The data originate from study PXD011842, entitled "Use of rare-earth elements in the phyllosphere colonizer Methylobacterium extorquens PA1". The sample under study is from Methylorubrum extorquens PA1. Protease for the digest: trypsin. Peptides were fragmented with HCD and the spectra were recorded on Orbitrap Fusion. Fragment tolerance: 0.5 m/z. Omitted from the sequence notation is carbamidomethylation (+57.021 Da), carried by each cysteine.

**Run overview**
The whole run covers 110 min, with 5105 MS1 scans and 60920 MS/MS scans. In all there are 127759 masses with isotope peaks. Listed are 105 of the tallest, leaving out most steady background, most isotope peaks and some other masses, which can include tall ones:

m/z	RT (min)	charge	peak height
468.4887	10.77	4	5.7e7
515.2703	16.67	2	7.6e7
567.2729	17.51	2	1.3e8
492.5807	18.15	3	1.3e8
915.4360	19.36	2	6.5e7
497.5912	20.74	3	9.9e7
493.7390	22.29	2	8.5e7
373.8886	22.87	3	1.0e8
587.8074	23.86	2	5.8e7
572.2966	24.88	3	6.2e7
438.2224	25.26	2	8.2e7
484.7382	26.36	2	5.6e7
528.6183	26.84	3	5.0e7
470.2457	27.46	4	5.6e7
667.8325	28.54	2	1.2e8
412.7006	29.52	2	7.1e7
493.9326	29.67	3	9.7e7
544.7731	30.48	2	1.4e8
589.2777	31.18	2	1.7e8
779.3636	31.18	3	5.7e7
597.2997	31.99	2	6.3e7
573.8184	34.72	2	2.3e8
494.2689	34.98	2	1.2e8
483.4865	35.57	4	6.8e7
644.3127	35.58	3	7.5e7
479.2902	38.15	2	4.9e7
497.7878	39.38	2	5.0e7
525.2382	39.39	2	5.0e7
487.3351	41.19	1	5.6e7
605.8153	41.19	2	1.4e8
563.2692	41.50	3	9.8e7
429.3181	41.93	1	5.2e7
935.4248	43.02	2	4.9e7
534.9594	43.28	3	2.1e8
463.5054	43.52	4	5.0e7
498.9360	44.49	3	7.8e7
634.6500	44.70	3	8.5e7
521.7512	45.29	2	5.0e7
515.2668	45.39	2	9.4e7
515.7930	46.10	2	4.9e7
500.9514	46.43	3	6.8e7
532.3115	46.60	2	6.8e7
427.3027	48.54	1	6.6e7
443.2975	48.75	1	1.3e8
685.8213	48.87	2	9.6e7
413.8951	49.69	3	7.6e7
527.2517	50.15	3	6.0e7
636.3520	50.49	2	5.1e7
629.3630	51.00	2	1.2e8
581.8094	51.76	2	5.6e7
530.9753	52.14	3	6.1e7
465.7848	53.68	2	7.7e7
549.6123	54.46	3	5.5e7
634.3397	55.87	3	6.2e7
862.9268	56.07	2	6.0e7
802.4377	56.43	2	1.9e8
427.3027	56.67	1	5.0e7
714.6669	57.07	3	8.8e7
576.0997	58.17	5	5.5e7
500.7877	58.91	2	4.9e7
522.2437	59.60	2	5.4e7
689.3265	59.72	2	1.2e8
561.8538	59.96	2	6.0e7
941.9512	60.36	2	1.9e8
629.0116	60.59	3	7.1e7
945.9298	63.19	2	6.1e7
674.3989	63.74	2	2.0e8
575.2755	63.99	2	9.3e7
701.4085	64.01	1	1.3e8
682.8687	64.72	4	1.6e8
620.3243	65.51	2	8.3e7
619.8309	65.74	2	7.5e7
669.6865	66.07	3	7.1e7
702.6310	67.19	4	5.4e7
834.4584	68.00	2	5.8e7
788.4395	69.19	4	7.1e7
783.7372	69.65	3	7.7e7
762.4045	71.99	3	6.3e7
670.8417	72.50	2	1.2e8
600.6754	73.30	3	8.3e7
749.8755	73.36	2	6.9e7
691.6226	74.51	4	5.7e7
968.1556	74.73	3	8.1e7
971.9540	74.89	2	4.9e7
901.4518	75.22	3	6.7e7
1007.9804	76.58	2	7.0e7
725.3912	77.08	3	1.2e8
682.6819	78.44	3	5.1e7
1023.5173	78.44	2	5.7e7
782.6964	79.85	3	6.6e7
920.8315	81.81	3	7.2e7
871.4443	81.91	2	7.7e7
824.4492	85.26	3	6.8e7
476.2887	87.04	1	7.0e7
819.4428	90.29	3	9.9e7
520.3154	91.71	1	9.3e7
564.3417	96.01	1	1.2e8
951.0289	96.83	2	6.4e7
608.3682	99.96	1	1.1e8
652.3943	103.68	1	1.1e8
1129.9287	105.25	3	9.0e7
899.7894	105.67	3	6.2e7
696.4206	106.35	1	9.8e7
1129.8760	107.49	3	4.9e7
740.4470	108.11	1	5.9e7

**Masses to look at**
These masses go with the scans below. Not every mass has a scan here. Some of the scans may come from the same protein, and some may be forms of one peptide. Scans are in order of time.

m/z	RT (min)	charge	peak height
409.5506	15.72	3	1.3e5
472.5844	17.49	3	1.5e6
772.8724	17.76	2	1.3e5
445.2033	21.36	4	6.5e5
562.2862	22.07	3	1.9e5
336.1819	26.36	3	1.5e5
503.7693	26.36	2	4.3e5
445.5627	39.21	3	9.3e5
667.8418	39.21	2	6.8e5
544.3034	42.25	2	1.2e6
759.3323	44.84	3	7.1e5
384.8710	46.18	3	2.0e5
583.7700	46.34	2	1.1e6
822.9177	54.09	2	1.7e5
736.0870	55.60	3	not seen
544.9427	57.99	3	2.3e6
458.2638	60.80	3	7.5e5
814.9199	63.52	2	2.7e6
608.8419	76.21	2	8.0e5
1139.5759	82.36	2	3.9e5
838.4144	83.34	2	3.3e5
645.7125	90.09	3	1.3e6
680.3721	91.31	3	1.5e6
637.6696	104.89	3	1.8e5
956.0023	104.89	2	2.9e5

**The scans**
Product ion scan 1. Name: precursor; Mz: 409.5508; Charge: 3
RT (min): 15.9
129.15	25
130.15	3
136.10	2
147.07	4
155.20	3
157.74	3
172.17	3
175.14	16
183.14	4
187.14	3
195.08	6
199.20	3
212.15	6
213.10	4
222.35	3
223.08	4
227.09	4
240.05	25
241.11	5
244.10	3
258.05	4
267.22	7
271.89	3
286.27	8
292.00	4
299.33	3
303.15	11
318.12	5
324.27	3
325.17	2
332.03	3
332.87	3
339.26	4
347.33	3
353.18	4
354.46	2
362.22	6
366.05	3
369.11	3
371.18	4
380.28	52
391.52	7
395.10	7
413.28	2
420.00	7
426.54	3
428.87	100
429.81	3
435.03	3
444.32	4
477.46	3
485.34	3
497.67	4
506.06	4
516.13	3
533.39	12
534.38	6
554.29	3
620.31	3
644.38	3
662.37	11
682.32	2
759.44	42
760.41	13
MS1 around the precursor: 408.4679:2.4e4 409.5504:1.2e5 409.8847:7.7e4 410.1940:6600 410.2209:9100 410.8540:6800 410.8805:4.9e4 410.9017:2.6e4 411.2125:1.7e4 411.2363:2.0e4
Sequence: EQLPPETEKR
How sure: almost certain, 99%
Other possibilities: none close
Source protein: PrkA family serine protein kinase (BK022_07615, A0A1S1P685, Methylorubrum extorquens)
Peak labels: 175.14 [y1], 240.05 [b2-H2O], 258.05 [b2], 303.15 [y2], 353.18 [b3-H2O], 371.18 [b3], 380.28 [y6^2], 428.87 [y7^2], 485.34 [y8^2], 533.39 [y4], 662.37 [y5], 759.44 [y6], 760.41 [y6 M+1]

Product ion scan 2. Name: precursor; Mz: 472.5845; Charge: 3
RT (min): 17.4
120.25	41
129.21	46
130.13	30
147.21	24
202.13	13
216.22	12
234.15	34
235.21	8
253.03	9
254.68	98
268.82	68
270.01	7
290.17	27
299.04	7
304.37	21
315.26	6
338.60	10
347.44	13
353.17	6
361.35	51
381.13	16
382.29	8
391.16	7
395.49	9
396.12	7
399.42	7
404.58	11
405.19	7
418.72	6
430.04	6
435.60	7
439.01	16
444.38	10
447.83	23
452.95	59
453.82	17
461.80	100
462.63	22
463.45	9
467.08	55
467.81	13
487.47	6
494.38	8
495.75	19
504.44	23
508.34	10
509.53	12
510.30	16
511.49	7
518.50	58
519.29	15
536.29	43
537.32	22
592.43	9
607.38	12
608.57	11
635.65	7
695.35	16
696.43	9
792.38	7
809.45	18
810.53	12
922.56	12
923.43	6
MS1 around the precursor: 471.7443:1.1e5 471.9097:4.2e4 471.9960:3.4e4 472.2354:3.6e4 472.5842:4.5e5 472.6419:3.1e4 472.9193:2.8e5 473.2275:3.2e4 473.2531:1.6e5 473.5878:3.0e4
Sequence: LREHANSNLFSK
How sure: almost certain, 99%
Other possibilities: none close
Source protein: PrkA family serine protein kinase (BK022_07615, A0A1S1P685, Methylorubrum extorquens)
Peak labels: 120.25 [immonium F], 147.21 [y1], 234.15 [y2], 268.82 [b4^2], 304.37 [b5^2], 361.35 [b6^2], 381.13 [y3], 399.42 [b3], 452.95 [b8-H2O^2], 461.80 [b8^2], 494.38 [y4], 508.34 [a4], 509.53 [y9^2 or b9-H2O^2], 518.50 [b9^2], 536.29 [b4], 607.38 [b5], 695.35 [y6], 696.43 [y6 M+1], 792.38 [y7-NH3], 809.45 [y7], 922.56 [b8], 923.43 [b8 M+1]

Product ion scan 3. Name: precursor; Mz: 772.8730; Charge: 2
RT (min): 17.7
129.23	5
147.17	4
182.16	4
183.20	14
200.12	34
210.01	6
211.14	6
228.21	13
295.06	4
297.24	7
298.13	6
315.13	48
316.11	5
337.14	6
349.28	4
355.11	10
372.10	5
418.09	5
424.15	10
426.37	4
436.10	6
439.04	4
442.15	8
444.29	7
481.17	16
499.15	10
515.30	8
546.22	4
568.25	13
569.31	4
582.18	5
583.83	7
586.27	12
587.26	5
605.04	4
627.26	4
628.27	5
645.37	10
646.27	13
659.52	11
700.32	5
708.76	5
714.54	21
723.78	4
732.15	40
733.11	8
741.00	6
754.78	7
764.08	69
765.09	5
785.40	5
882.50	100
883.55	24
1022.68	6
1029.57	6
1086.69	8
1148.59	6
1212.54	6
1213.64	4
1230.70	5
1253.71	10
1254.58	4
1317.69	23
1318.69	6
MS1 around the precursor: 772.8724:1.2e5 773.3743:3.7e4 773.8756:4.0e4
Sequence: QVSGSGM(ox)PAGAAAEPAK
How sure: almost certain, 99%
Other possibilities: none close
Source protein: Cytochrome b (BK022_01660, A0A1S1P505, Methylorubrum extorquens)
Peak labels: 129.23 [y1-H2O], 147.17 [y1], 200.12 [a2], 228.21 [b2], 315.13 [b3 or y3], 355.11 [b4-NH3], 372.10 [b4], 426.37 [y4-H2O], 442.15 [b5-NH3], 444.29 [y4], 499.15 [b6-NH3], 515.30 [y5], 568.25 [y6-H2O], 586.27 [y6], 587.26 [y6 M+1], 645.37 [b7-H2O], 646.27 [b7-NH3], 659.52 [y15^2], 714.54 [y8], 764.08 [p-H2O^2], 785.40 [y9], 882.50 [y10], 883.55 [y10 M+1], 1029.57 [y11], 1086.69 [y12], 1317.69 [y15], 1318.69 [y15 M+1]

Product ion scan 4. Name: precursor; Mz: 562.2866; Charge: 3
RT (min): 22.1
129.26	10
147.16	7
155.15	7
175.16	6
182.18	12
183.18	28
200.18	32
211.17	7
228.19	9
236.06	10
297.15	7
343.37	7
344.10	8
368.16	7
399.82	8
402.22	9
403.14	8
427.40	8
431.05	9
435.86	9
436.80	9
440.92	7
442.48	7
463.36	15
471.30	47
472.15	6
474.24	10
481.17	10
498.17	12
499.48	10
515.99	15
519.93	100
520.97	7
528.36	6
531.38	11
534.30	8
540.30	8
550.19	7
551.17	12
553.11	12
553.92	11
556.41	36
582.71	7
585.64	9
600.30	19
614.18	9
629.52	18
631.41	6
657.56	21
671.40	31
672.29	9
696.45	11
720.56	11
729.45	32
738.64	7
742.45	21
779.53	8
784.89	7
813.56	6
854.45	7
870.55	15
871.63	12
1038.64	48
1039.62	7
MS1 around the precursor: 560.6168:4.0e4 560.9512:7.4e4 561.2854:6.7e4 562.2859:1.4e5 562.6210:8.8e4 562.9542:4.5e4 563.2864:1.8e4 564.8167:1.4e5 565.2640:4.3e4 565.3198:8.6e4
Sequence: QVSGSGMPAGAAAEPAKR
How sure: almost certain, 99%
Other possibilities: none close
Source protein: Cytochrome b (BK022_01660, A0A1S1P505, Methylorubrum extorquens)
Peak labels: 175.16 [y1], 200.18 [a2], 211.17 [b2-NH3], 228.19 [b2], 297.15 [b3-H2O], 435.86 [y9^2], 463.36 [b11-H2O^2], 471.30 [y4], 498.17 [b6-H2O], 519.93 [y11^2 or y17^3], 534.30 [b13-H2O^2], 556.41 [p-H2O^3], 585.64 [y12^2], 600.30 [y5], 614.18 [y13^2], 657.56 [y14^2], 671.40 [y6], 672.29 [y6 M+1], 720.56 [y16-H2O^2], 729.45 [y16^2], 742.45 [y7], 813.56 [y8], 854.45 [b10-H2O], 870.55 [y9], 1038.64 [y11], 1039.62 [y11 M+1]

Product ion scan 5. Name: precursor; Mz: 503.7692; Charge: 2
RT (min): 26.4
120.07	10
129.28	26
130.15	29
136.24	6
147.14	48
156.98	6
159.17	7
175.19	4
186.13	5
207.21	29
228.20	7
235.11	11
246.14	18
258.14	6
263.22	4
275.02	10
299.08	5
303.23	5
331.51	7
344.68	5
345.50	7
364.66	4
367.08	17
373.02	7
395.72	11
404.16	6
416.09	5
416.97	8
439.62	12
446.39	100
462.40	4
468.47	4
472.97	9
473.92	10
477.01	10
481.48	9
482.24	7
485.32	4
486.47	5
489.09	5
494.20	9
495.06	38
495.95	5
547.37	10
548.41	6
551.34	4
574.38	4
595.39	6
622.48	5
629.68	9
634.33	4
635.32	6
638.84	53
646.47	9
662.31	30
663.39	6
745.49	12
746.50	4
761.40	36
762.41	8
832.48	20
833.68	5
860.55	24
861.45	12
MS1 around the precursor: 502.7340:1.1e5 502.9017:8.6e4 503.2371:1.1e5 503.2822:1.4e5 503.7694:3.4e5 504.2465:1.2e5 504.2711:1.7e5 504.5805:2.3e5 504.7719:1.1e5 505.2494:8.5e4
Sequence: DFRNEVVK
How sure: almost certain, 99%
Other possibilities: none close
Source protein: PrkA family serine protein kinase (BK022_07615, A0A1S1P685, Methylorubrum extorquens)
Peak labels: 120.07 [immonium F], 130.15 [y1-NH3], 147.14 [y1], 228.20 [y2-H2O], 235.11 [a2], 246.14 [y2], 263.22 [b2], 446.39 [y7^2], 495.06 [p-H2O^2], 634.33 [a5], 662.31 [b5], 663.39 [b5 M+1], 761.40 [b6], 762.41 [b6 M+1], 832.48 [a7], 860.55 [b7], 861.45 [b7 M+1]

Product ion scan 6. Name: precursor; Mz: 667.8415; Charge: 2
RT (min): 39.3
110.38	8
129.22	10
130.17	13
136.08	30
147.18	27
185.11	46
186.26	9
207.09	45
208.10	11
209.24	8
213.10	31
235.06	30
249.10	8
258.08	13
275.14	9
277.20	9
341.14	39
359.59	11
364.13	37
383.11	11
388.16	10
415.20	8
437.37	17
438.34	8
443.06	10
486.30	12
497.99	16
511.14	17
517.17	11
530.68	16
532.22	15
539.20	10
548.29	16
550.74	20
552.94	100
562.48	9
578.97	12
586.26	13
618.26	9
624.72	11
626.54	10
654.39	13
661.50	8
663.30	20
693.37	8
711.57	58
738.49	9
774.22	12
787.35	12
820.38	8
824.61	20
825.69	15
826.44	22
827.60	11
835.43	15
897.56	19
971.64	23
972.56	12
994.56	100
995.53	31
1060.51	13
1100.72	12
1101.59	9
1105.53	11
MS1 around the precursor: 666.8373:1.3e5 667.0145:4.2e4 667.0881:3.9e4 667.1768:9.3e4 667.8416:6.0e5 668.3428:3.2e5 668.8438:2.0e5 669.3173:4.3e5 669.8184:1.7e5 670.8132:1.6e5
Sequence: YAEFIGHEIQK
How sure: almost certain, 99%
Other possibilities: none close
Source protein: PrkA family serine protein kinase (BK022_07615, A0A1S1P685, Methylorubrum extorquens)
Peak labels: 129.22 [y1-H2O], 130.17 [y1-NH3], 147.18 [y1], 207.09 [a2], 235.06 [b2], 275.14 [y2], 364.13 [b3], 388.16 [y3], 486.30 [y8^2], 511.14 [b4], 517.17 [y4], 654.39 [y5], 663.30 [b6-H2O], 711.57 [y6], 824.61 [y7], 971.64 [y8], 972.56 [y8 M+1], 1060.51 [b9], 1100.72 [y9], 1101.59 [y9 M+1]

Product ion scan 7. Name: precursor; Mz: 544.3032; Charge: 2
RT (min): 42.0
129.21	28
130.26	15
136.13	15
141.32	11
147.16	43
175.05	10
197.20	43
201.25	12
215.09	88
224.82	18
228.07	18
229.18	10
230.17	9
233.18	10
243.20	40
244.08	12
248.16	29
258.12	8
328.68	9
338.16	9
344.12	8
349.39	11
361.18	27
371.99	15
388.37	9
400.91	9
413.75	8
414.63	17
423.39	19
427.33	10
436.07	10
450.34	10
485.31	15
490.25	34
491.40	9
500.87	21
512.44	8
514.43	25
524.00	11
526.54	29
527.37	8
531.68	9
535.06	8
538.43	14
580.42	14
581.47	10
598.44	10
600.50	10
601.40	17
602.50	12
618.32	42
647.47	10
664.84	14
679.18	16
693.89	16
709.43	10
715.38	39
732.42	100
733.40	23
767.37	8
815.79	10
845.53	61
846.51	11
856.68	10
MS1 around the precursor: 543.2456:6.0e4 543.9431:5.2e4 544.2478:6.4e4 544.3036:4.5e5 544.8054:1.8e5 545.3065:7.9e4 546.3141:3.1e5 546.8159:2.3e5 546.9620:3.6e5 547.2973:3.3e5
Sequence: ELLNQELTK
How sure: almost certain, 99%
Other possibilities: none close
Source protein: PrkA family serine protein kinase (BK022_07615, A0A1S1P685, Methylorubrum extorquens)
Peak labels: 147.16 [y1], 215.09 [a2], 243.20 [b2], 248.16 [y2], 338.16 [b3-H2O], 361.18 [y3], 423.39 [y7^2], 490.25 [y4], 491.40 [y4 M+1], 580.42 [b5-H2O], 618.32 [y5], 709.43 [b6-H2O], 715.38 [y6-NH3], 732.42 [y6], 733.40 [y6 M+1], 845.53 [y7], 846.51 [y7 M+1]

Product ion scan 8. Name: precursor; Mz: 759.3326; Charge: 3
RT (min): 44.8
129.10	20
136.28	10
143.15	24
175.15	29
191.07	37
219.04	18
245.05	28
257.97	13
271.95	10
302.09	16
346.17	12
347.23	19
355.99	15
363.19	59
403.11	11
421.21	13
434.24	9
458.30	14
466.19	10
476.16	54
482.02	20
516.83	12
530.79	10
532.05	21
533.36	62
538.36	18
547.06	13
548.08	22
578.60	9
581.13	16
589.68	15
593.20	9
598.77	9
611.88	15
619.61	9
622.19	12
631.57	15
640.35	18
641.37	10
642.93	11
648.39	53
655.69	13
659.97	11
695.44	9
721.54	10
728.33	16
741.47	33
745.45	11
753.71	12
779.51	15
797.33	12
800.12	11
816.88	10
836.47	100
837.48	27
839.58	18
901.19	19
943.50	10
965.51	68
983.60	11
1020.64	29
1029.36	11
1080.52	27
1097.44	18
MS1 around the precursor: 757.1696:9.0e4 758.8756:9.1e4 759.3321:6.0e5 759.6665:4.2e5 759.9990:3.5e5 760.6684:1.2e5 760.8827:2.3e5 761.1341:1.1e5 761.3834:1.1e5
Sequence: SMQEYKDTGGVDEGMDGISTR
How sure: almost certain, 99%
Other possibilities: none close
Source protein: PrkA family serine protein kinase (BK022_07615, A0A1S1P685, Methylorubrum extorquens)
Peak labels: 175.15 [y1], 191.07 [a2], 219.04 [b2], 346.17 [y3-NH3], 347.23 [b3], 363.19 [y3], 458.30 [y4-H2O or b4-H2O], 476.16 [b4], 533.36 [y5], 598.77 [b11^2], 648.39 [y6], 753.71 [p-H2O^3], 779.51 [y7], 836.47 [y8], 837.48 [y8 M+1], 901.19 [y17^2 or b17^2], 965.51 [y9], 983.60 [b8], 1080.52 [y10], 1097.44 [b10]

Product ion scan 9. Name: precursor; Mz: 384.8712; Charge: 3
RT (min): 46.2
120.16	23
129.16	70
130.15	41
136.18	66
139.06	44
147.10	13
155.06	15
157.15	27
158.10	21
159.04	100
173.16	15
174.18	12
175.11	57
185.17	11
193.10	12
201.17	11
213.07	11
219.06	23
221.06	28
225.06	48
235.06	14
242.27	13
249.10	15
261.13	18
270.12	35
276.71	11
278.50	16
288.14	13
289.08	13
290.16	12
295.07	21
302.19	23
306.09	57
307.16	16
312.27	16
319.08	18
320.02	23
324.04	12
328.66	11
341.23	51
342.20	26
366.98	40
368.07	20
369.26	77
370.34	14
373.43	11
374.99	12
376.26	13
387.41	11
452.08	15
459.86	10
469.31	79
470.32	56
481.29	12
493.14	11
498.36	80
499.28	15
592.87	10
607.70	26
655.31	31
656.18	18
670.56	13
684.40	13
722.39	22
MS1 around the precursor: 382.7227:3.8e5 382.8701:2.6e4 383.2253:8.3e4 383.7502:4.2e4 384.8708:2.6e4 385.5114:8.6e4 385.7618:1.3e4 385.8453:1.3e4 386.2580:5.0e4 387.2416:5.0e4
Sequence: RLVEWYMR
How sure: almost certain, 99%
Other possibilities: none close
Source protein: PrkA family serine protein kinase (BK022_07615, A0A1S1P685, Methylorubrum extorquens)
Peak labels: 129.16 [a1], 136.18 [immonium Y], 157.15 [y1-H2O], 159.04 [immonium W], 175.11 [y1], 185.17 [b3^2], 242.27 [a2], 270.12 [b2], 288.14 [y2-H2O], 306.09 [y2], 341.23 [a3], 369.26 [b3], 370.34 [b3 M+1], 469.31 [y3], 498.36 [b4], 499.28 [b4 M+1], 655.31 [y4], 684.40 [b5]

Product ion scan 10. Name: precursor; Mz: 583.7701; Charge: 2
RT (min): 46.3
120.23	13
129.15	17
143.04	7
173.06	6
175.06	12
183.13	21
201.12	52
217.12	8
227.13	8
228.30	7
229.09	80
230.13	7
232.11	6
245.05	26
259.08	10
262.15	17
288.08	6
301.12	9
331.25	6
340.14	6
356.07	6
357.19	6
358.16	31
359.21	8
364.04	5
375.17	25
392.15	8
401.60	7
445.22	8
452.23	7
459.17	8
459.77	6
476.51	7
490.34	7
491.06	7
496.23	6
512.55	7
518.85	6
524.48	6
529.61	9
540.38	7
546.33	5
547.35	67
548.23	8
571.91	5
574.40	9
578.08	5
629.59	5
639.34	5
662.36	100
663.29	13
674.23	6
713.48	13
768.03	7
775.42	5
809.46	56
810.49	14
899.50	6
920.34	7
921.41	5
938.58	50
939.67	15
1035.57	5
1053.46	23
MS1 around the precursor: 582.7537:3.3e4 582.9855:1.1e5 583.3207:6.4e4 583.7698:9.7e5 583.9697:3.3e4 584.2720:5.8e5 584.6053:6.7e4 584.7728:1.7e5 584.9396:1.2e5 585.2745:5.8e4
Sequence: LDEFDGDISR
How sure: almost certain, 99%
Other possibilities: none close
Source protein: PrkA family serine protein kinase (BK022_07615, A0A1S1P685, Methylorubrum extorquens)
Peak labels: 120.23 [immonium F], 175.06 [y1], 201.12 [a2], 229.09 [b2], 245.05 [y2-NH3], 262.15 [y2], 340.14 [b3-H2O], 357.19 [y3-H2O], 358.16 [b3], 359.21 [b3 M+1], 375.17 [y3], 490.34 [y4], 547.35 [y5], 548.23 [y5 M+1], 662.36 [y6], 663.29 [y6 M+1], 809.46 [y7], 810.49 [y7 M+1], 920.34 [y8-H2O], 938.58 [y8], 939.67 [y8 M+1], 1035.57 [y9-H2O], 1053.46 [y9]

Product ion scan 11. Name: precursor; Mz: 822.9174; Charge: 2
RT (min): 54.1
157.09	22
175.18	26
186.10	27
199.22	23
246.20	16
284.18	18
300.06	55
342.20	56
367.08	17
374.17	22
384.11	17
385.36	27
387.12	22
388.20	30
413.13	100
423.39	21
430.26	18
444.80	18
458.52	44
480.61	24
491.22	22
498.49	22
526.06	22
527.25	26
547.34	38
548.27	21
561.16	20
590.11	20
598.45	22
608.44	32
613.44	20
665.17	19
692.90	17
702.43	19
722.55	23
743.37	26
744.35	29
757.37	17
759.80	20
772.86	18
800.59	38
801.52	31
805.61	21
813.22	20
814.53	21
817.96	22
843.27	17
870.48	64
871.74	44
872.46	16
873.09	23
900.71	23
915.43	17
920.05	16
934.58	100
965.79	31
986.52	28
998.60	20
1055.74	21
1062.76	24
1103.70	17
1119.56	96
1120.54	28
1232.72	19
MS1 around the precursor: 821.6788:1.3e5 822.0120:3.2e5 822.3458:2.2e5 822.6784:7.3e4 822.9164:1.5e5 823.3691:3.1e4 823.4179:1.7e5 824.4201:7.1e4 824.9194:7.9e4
Sequence: ILDAIGQPEM(ox)VDTAR
How sure: almost certain, 99%
Other possibilities: none close
Source protein: PrkA family serine protein kinase (BK022_07615, A0A1S1P685, Methylorubrum extorquens)
Peak labels: 157.09 [y1-H2O], 175.18 [y1], 199.22 [a2], 246.20 [y2], 342.20 [b3], 385.36 [a4], 413.13 [b4], 498.49 [a5], 561.16 [y5], 934.58 [y8], 1062.76 [y9], 1119.56 [y10], 1120.54 [y10 M+1], 1232.72 [y11]

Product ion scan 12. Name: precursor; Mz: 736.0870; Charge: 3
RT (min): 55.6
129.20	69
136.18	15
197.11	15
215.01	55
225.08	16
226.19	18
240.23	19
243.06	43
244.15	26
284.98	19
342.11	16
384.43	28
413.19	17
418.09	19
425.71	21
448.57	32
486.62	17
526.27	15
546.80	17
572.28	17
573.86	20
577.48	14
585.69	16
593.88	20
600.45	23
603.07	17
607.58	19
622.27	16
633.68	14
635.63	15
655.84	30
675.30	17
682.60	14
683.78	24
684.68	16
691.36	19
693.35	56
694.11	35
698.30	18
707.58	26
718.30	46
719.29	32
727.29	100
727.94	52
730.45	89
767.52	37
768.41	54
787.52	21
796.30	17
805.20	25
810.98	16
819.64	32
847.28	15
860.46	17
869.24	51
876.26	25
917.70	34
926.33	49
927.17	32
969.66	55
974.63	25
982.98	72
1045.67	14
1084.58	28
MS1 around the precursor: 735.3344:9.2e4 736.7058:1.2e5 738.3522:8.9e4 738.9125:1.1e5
Sequence: ELLNQELTKIEKPAGIANPK
How sure: almost certain, 99%
Other possibilities: none close
Source protein: PrkA family serine protein kinase (BK022_07615, A0A1S1P685, Methylorubrum extorquens)
Peak labels: 129.20 [y1-H2O], 215.01 [a2], 225.08 [b2-H2O], 243.06 [b2], 384.43 [y8^2], 448.57 [y9^2], 633.68 [y12^2], 683.78 [y13^2], 693.35 [y19^3], 727.29 [b6], 730.45 [p-H2O^3], 767.52 [y8], 805.20 [y15^2], 869.24 [y16^2], 926.33 [y17^2], 982.98 [y18^2]

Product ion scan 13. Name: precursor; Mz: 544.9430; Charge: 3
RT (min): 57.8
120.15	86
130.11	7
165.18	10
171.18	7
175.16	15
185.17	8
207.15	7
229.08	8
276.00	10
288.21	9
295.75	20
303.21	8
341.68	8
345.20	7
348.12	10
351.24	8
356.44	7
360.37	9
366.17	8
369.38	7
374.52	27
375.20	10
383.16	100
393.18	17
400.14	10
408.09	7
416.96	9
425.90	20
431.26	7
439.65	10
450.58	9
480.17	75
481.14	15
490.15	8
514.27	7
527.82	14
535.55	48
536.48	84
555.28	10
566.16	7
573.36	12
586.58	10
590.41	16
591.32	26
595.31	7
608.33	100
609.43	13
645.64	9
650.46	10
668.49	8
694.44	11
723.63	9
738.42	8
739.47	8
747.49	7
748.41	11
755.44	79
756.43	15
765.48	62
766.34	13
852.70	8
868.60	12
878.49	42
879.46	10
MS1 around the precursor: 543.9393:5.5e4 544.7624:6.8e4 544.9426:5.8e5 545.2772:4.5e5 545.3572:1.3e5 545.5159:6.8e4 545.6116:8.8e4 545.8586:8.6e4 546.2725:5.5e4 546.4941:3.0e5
Sequence: PLHSTNDLFQSFAR
How sure: almost certain, 99%
Other possibilities: none close
Source protein: PrkA family serine protein kinase (BK022_07615, A0A1S1P685, Methylorubrum extorquens)
Peak labels: 120.15 [immonium F], 175.16 [y1], 229.08 [y2-NH3], 348.12 [b3], 383.16 [b7^2], 393.18 [y3], 439.65 [b8^2], 480.17 [y4], 481.14 [y4 M+1], 536.48 [b5], 590.41 [y5-H2O], 608.33 [y5], 609.43 [y5 M+1], 650.46 [b6], 694.44 [b12^2], 738.42 [y6-NH3], 747.49 [b7-H2O], 755.44 [y6], 756.43 [y6 M+1], 765.48 [b7], 766.34 [b7 M+1], 868.60 [y7], 878.49 [b8], 879.46 [b8 M+1]

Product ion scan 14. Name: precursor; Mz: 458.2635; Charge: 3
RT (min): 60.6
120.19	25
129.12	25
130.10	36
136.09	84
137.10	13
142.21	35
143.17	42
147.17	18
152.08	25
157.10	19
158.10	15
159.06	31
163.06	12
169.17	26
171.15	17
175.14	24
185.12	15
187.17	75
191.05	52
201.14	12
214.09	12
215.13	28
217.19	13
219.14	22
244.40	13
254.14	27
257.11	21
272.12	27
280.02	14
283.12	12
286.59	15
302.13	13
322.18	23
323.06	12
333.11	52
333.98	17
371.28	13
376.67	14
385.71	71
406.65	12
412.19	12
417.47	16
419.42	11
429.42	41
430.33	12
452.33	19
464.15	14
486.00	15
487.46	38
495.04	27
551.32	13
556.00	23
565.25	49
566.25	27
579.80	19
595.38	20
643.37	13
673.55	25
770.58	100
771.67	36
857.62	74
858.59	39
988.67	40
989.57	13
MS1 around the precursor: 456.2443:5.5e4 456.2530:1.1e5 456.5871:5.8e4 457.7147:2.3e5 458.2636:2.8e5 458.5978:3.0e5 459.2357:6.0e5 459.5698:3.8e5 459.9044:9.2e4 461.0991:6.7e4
Sequence: LTGLMSPWALKR
How sure: almost certain, 99%
Other possibilities: none close
Source protein: PrkA family serine protein kinase (BK022_07615, A0A1S1P685, Methylorubrum extorquens)
Peak labels: 159.06 [immonium W], 175.14 [y1], 187.17 [a2], 244.40 [y4^2 or a3], 385.71 [y6^2], 429.42 [y7^2], 452.33 [p-H2O^3], 487.46 [y4], 495.04 [y8^2], 551.32 [y9^2], 579.80 [y10^2], 673.55 [y5], 770.58 [y6], 771.67 [y6 M+1], 857.62 [y7], 858.59 [y7 M+1], 988.67 [y8], 989.57 [y8 M+1]

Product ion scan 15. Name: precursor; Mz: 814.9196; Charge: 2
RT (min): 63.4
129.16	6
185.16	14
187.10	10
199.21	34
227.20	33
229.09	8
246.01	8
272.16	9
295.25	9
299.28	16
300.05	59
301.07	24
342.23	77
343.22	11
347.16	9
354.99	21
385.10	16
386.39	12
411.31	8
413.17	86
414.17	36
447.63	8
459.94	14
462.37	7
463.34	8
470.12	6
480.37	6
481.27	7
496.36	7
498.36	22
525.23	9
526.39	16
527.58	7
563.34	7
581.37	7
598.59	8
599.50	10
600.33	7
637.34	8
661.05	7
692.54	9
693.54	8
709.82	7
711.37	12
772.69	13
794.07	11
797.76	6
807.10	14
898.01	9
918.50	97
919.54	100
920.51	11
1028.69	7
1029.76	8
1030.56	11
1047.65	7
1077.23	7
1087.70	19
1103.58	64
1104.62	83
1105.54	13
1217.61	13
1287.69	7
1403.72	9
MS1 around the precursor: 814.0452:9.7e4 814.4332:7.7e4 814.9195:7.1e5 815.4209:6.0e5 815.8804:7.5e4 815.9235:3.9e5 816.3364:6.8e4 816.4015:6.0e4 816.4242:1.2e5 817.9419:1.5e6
Compared with scan 11, the neutral mass is about 16.00 Da lighter. The peaks in common include that scan's b3 and b4. Shifted by that mass: scan 11's y8 to 918.50, y10 to 1103.58.
Sequence: ILDAIGQPEMVDTAR
How sure: almost certain, 99%
Other possibilities: none close
Source protein: PrkA family serine protein kinase (BK022_07615, A0A1S1P685, Methylorubrum extorquens)
Peak labels: 199.21 [a2], 227.20 [b2], 229.09 [y2-NH3], 342.23 [b3], 347.16 [y3], 411.31 [y7^2], 413.17 [b4], 459.94 [y8^2], 462.37 [y4], 498.36 [a5], 526.39 [b5], 527.58 [b5 M+1], 711.37 [b7], 918.50 [y8], 919.54 [b9-H2O], 1103.58 [y10], 1287.69 [y12]

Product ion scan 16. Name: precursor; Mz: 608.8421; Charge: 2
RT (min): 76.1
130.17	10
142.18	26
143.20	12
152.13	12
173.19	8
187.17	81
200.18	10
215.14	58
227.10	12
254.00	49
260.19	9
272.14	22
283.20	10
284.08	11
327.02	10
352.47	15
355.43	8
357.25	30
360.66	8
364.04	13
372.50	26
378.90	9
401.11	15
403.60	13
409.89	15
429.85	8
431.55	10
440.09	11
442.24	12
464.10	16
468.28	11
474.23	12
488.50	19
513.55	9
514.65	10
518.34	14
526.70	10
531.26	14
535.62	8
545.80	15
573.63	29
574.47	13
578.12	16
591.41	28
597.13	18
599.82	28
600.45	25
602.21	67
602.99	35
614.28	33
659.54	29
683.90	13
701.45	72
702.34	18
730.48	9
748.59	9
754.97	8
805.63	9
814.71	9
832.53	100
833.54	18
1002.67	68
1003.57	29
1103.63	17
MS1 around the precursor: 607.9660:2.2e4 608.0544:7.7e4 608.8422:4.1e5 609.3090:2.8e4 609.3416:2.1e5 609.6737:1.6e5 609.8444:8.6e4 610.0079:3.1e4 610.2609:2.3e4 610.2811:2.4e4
Compared with scan 14, this peptide measures about 156.10 Da lighter. Moved by the same mass: that scan's y6 to 614.28 (y5 here), y7 to 701.45 (y6 here), y8 to 832.53 (y7 here).
Sequence: LTGLMSPWALK
How sure: almost certain, 99%
Other possibilities: none close
Source protein: PrkA family serine protein kinase (BK022_07615, A0A1S1P685, Methylorubrum extorquens)
Peak labels: 130.17 [y1-NH3], 187.17 [a2], 215.14 [b2], 254.00 [b3-H2O], 260.19 [y2], 272.14 [b3], 357.25 [a4], 599.82 [p-H2O^2], 614.28 [y5], 701.45 [y6], 702.34 [y6 M+1], 832.53 [y7], 833.54 [y7 M+1], 1002.67 [y9], 1003.57 [y9 M+1], 1103.63 [y10]

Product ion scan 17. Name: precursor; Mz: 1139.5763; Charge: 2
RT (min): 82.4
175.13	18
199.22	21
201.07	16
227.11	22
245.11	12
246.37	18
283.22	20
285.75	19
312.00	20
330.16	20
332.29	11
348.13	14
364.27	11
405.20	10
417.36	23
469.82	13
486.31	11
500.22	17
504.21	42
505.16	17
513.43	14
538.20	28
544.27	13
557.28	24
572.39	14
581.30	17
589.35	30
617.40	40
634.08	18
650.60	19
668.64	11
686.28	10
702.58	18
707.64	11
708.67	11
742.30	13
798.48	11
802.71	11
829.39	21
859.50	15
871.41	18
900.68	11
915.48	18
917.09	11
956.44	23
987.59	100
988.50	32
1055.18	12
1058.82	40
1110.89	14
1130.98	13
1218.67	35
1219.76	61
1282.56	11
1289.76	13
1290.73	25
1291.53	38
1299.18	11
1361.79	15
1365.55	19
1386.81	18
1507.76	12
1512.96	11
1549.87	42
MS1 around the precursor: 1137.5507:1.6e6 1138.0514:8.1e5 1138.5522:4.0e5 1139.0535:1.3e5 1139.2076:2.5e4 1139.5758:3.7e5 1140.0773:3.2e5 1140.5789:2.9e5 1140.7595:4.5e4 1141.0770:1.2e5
Sequence: LISSSELSTAACAPGTLEMLAR
How sure: highly likely, 90%
Other possibilities: none close
Source protein: PrkA family serine protein kinase (BK022_07615, A0A1S1P685, Methylorubrum extorquens)
Peak labels: 175.13 [y1], 199.22 [a2], 227.11 [b2], 246.37 [y2], 589.35 [a6], 617.40 [b6], 702.58 [a7], 900.68 [b9-H2O], 987.59 [y9], 988.50 [y9 M+1], 1058.82 [y10], 1130.98 [p-H2O^2], 1218.67 [y11], 1289.76 [y12], 1291.53 [b13]

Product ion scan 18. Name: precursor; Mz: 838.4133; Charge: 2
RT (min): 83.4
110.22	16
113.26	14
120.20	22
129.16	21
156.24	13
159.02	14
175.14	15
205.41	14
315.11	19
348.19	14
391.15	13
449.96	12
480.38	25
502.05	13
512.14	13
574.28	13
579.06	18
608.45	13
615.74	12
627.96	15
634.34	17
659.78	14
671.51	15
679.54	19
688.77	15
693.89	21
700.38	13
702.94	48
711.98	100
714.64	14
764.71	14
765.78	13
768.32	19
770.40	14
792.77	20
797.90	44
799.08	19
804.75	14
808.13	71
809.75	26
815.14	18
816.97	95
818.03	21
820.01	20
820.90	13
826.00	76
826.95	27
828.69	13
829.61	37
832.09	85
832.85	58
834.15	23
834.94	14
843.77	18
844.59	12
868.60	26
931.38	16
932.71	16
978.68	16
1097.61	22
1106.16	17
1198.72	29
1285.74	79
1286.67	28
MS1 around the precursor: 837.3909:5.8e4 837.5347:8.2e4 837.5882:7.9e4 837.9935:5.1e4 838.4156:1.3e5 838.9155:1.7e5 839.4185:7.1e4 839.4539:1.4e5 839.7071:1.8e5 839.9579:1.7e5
Against scan 13, this peptide measures about 43.00 Da heavier. Shared peaks include that scan's y1, y4, y5 and y7.
Sequence: (carb)-PLHSTNDLFQSFAR
How sure: more likely than not, 80%
Other possibilities: none close
Source protein: PrkA family serine protein kinase (BK022_07615, A0A1S1P685, Methylorubrum extorquens), if the peptide is right
Peak labels: 110.22 [immonium H], 113.26 [a1], 120.20 [immonium F], 175.14 [y1], 480.38 [y4], 608.45 [y5], 702.94 [y12-H2O^2], 711.98 [y12^2], 829.61 [p-H2O^2], 868.60 [y7], 1097.61 [y9], 1198.72 [y10], 1285.74 [y11], 1286.67 [y11 M+1]

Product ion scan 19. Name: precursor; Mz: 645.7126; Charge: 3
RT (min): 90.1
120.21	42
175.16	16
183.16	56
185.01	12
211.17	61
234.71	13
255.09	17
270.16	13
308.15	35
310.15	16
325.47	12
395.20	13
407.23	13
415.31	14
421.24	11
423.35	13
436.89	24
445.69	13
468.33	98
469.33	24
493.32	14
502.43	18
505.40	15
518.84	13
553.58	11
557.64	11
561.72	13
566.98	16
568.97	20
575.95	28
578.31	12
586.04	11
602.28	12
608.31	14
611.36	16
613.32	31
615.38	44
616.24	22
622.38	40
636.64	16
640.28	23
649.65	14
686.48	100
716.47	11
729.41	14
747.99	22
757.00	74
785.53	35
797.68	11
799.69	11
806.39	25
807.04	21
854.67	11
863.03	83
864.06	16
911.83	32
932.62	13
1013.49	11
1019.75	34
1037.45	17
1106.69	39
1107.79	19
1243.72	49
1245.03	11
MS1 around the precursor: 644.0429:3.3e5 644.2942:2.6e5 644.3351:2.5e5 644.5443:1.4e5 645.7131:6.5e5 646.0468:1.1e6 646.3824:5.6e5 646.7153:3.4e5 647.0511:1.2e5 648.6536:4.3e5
Sequence: LPLVGLVHSSFVAFPVPR
How sure: almost certain, 99%
Other possibilities: none close
Source protein: Cytochrome b (BK022_01660, A0A1S1P505, Methylorubrum extorquens)
Peak labels: 120.21 [immonium F], 175.16 [y1], 183.16 [a2], 211.17 [b2], 234.71 [y4^2], 308.15 [y5^2], 415.31 [b8^2 or y11^3], 423.35 [b4], 468.33 [y4], 469.33 [y4 M+1], 493.32 [b10-H2O^2], 502.43 [b10^2], 566.98 [b11-H2O^2], 575.95 [b11^2 or y16^3], 608.31 [y17^3], 615.38 [y5], 616.24 [y5 M+1], 622.38 [y11^2], 686.48 [y6], 747.99 [y14-H2O^2], 757.00 [y14^2], 785.53 [y7], 797.68 [y15-H2O^2], 806.39 [y15^2], 863.03 [y16^2], 911.83 [y17^2], 932.62 [y8], 1019.75 [y9], 1106.69 [y10], 1107.79 [y10 M+1], 1243.72 [y11]

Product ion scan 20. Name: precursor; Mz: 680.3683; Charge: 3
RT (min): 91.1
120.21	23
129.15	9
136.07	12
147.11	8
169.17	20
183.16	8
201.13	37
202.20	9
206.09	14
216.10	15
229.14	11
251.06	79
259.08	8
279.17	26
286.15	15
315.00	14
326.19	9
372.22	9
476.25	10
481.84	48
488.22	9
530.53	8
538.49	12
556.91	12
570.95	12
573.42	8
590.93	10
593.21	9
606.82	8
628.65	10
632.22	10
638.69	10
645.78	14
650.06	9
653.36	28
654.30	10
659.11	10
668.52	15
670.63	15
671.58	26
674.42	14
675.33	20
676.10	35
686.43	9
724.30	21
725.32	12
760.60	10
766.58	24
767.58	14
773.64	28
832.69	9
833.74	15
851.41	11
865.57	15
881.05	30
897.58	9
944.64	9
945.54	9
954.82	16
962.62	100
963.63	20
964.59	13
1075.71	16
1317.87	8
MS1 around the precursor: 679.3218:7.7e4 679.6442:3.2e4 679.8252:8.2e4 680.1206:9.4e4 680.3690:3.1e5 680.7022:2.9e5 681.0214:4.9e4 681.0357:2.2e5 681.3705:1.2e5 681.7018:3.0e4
Sequence: MFSQVEELLPVISFGSKK
How sure: almost certain, 99%
Other possibilities: none close
Source protein: PrkA family serine protein kinase (BK022_07615, A0A1S1P685, Methylorubrum extorquens)
Peak labels: 120.21 [immonium F], 129.15 [y1-H2O], 147.11 [y1], 251.06 [a2], 279.17 [b2], 476.25 [b4-H2O], 481.84 [y9^2], 538.49 [y10^2], 593.21 [b5], 653.36 [y6], 654.30 [y6 M+1], 674.42 [p-H2O^3], 724.30 [y13^2], 766.58 [y7], 767.58 [y7 M+1], 773.64 [y14^2], 851.41 [b7], 865.57 [y8], 881.05 [y16^2], 944.64 [y9-H2O], 945.54 [y9-NH3 or y17-H2O^2], 954.82 [y17^2], 962.62 [y9], 963.63 [y9 M+1], 1075.71 [y10], 1317.87 [y12]

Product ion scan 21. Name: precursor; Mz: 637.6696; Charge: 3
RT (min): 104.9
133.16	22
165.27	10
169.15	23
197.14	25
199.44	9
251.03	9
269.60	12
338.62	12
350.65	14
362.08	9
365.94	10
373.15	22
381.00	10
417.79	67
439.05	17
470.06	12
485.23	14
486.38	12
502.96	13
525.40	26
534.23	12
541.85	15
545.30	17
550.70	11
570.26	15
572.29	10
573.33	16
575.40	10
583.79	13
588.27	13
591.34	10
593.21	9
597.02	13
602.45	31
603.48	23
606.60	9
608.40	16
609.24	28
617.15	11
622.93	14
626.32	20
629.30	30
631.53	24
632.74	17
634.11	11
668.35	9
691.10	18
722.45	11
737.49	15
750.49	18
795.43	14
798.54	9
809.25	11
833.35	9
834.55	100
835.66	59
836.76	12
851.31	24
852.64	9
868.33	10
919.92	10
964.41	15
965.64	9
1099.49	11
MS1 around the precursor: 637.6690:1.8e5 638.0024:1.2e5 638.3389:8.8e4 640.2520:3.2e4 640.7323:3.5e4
Relative to scan 20, this peptide measures about 128.10 Da lighter. Recurring here: that scan's b5 and b7. Shifted by that mass, divided by the ion's charge: scan 20's y6 to 525.40 (y5 here), y8 to 737.49 (y7 here), y9 to 834.55 (y8 here), y9^2 to 417.79 (y8^2 here).
Sequence: MFSQVEELLPVISFGSK
How sure: almost certain, 99%
Other possibilities: none close
Source protein: PrkA family serine protein kinase (BK022_07615, A0A1S1P685, Methylorubrum extorquens)
Peak labels: 417.79 [y8^2], 525.40 [y5], 575.40 [b5-H2O], 593.21 [b5], 722.45 [b6], 737.49 [y7], 833.35 [b7-H2O], 834.55 [y8], 835.66 [y8 M+1], 851.31 [b7], 964.41 [b8]

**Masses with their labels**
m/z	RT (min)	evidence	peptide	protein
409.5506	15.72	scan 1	EQLPPETEKR	PrkA family serine protein kinase (A0A1S1P685)
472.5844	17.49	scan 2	LREHANSNLFSK	PrkA family serine protein kinase (A0A1S1P685)
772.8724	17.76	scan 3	QVSGSGM(ox)PAGAAAEPAK	Cytochrome b (A0A1S1P505)
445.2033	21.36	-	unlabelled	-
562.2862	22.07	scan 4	QVSGSGMPAGAAAEPAKR	Cytochrome b (A0A1S1P505)
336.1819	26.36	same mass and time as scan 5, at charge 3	DFRNEVVK	PrkA family serine protein kinase (A0A1S1P685)
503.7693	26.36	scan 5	DFRNEVVK	PrkA family serine protein kinase (A0A1S1P685)
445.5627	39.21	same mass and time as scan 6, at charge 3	YAEFIGHEIQK	PrkA family serine protein kinase (A0A1S1P685)
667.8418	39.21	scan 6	YAEFIGHEIQK	PrkA family serine protein kinase (A0A1S1P685)
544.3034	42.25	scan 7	ELLNQELTK	PrkA family serine protein kinase (A0A1S1P685)
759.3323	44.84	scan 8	SMQEYKDTGGVDEGMDGISTR	PrkA family serine protein kinase (A0A1S1P685)
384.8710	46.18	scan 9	RLVEWYMR	PrkA family serine protein kinase (A0A1S1P685)
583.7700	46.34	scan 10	LDEFDGDISR	PrkA family serine protein kinase (A0A1S1P685)
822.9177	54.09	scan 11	ILDAIGQPEM(ox)VDTAR	PrkA family serine protein kinase (A0A1S1P685)
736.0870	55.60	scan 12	ELLNQELTKIEKPAGIANPK	PrkA family serine protein kinase (A0A1S1P685)
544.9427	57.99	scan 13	PLHSTNDLFQSFAR	PrkA family serine protein kinase (A0A1S1P685)
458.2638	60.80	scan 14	LTGLMSPWALKR	PrkA family serine protein kinase (A0A1S1P685)
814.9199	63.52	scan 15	ILDAIGQPEMVDTAR	PrkA family serine protein kinase (A0A1S1P685)
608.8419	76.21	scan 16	LTGLMSPWALK	PrkA family serine protein kinase (A0A1S1P685)
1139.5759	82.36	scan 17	LISSSELSTAACAPGTLEMLAR	PrkA family serine protein kinase (A0A1S1P685)
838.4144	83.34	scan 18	(carb)-PLHSTNDLFQSFAR (uncertain)	PrkA family serine protein kinase (A0A1S1P685), if the peptide is right
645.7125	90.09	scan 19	LPLVGLVHSSFVAFPVPR	Cytochrome b (A0A1S1P505)
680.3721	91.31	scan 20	MFSQVEELLPVISFGSKK	PrkA family serine protein kinase (A0A1S1P685)
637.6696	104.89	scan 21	MFSQVEELLPVISFGSK	PrkA family serine protein kinase (A0A1S1P685)
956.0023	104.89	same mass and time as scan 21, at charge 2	MFSQVEELLPVISFGSK	PrkA family serine protein kinase (A0A1S1P685)

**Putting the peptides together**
- Scans 1, 2, 5, 6, 7, 8, 9, 10, 11, 12, 13, 14, 15, 16, 17, 20 and 21: 16 peptides of PrkA family serine protein kinase (BK022_07615, A0A1S1P685, Methylorubrum extorquens). These scans cover residues 2-15, 48-62, 178-199, 351-372, 379-390, 408-428, 463-472, 485-495, 537-564, 594-611 and 638-645 of its 650 residues. Scan 18 may belong here too.
- Scans 3, 4 and 19: 3 peptides of Cytochrome b (BK022_01660, A0A1S1P505, Methylorubrum extorquens). These scans cover residues 24-41 and 412-429 of its 430 residues.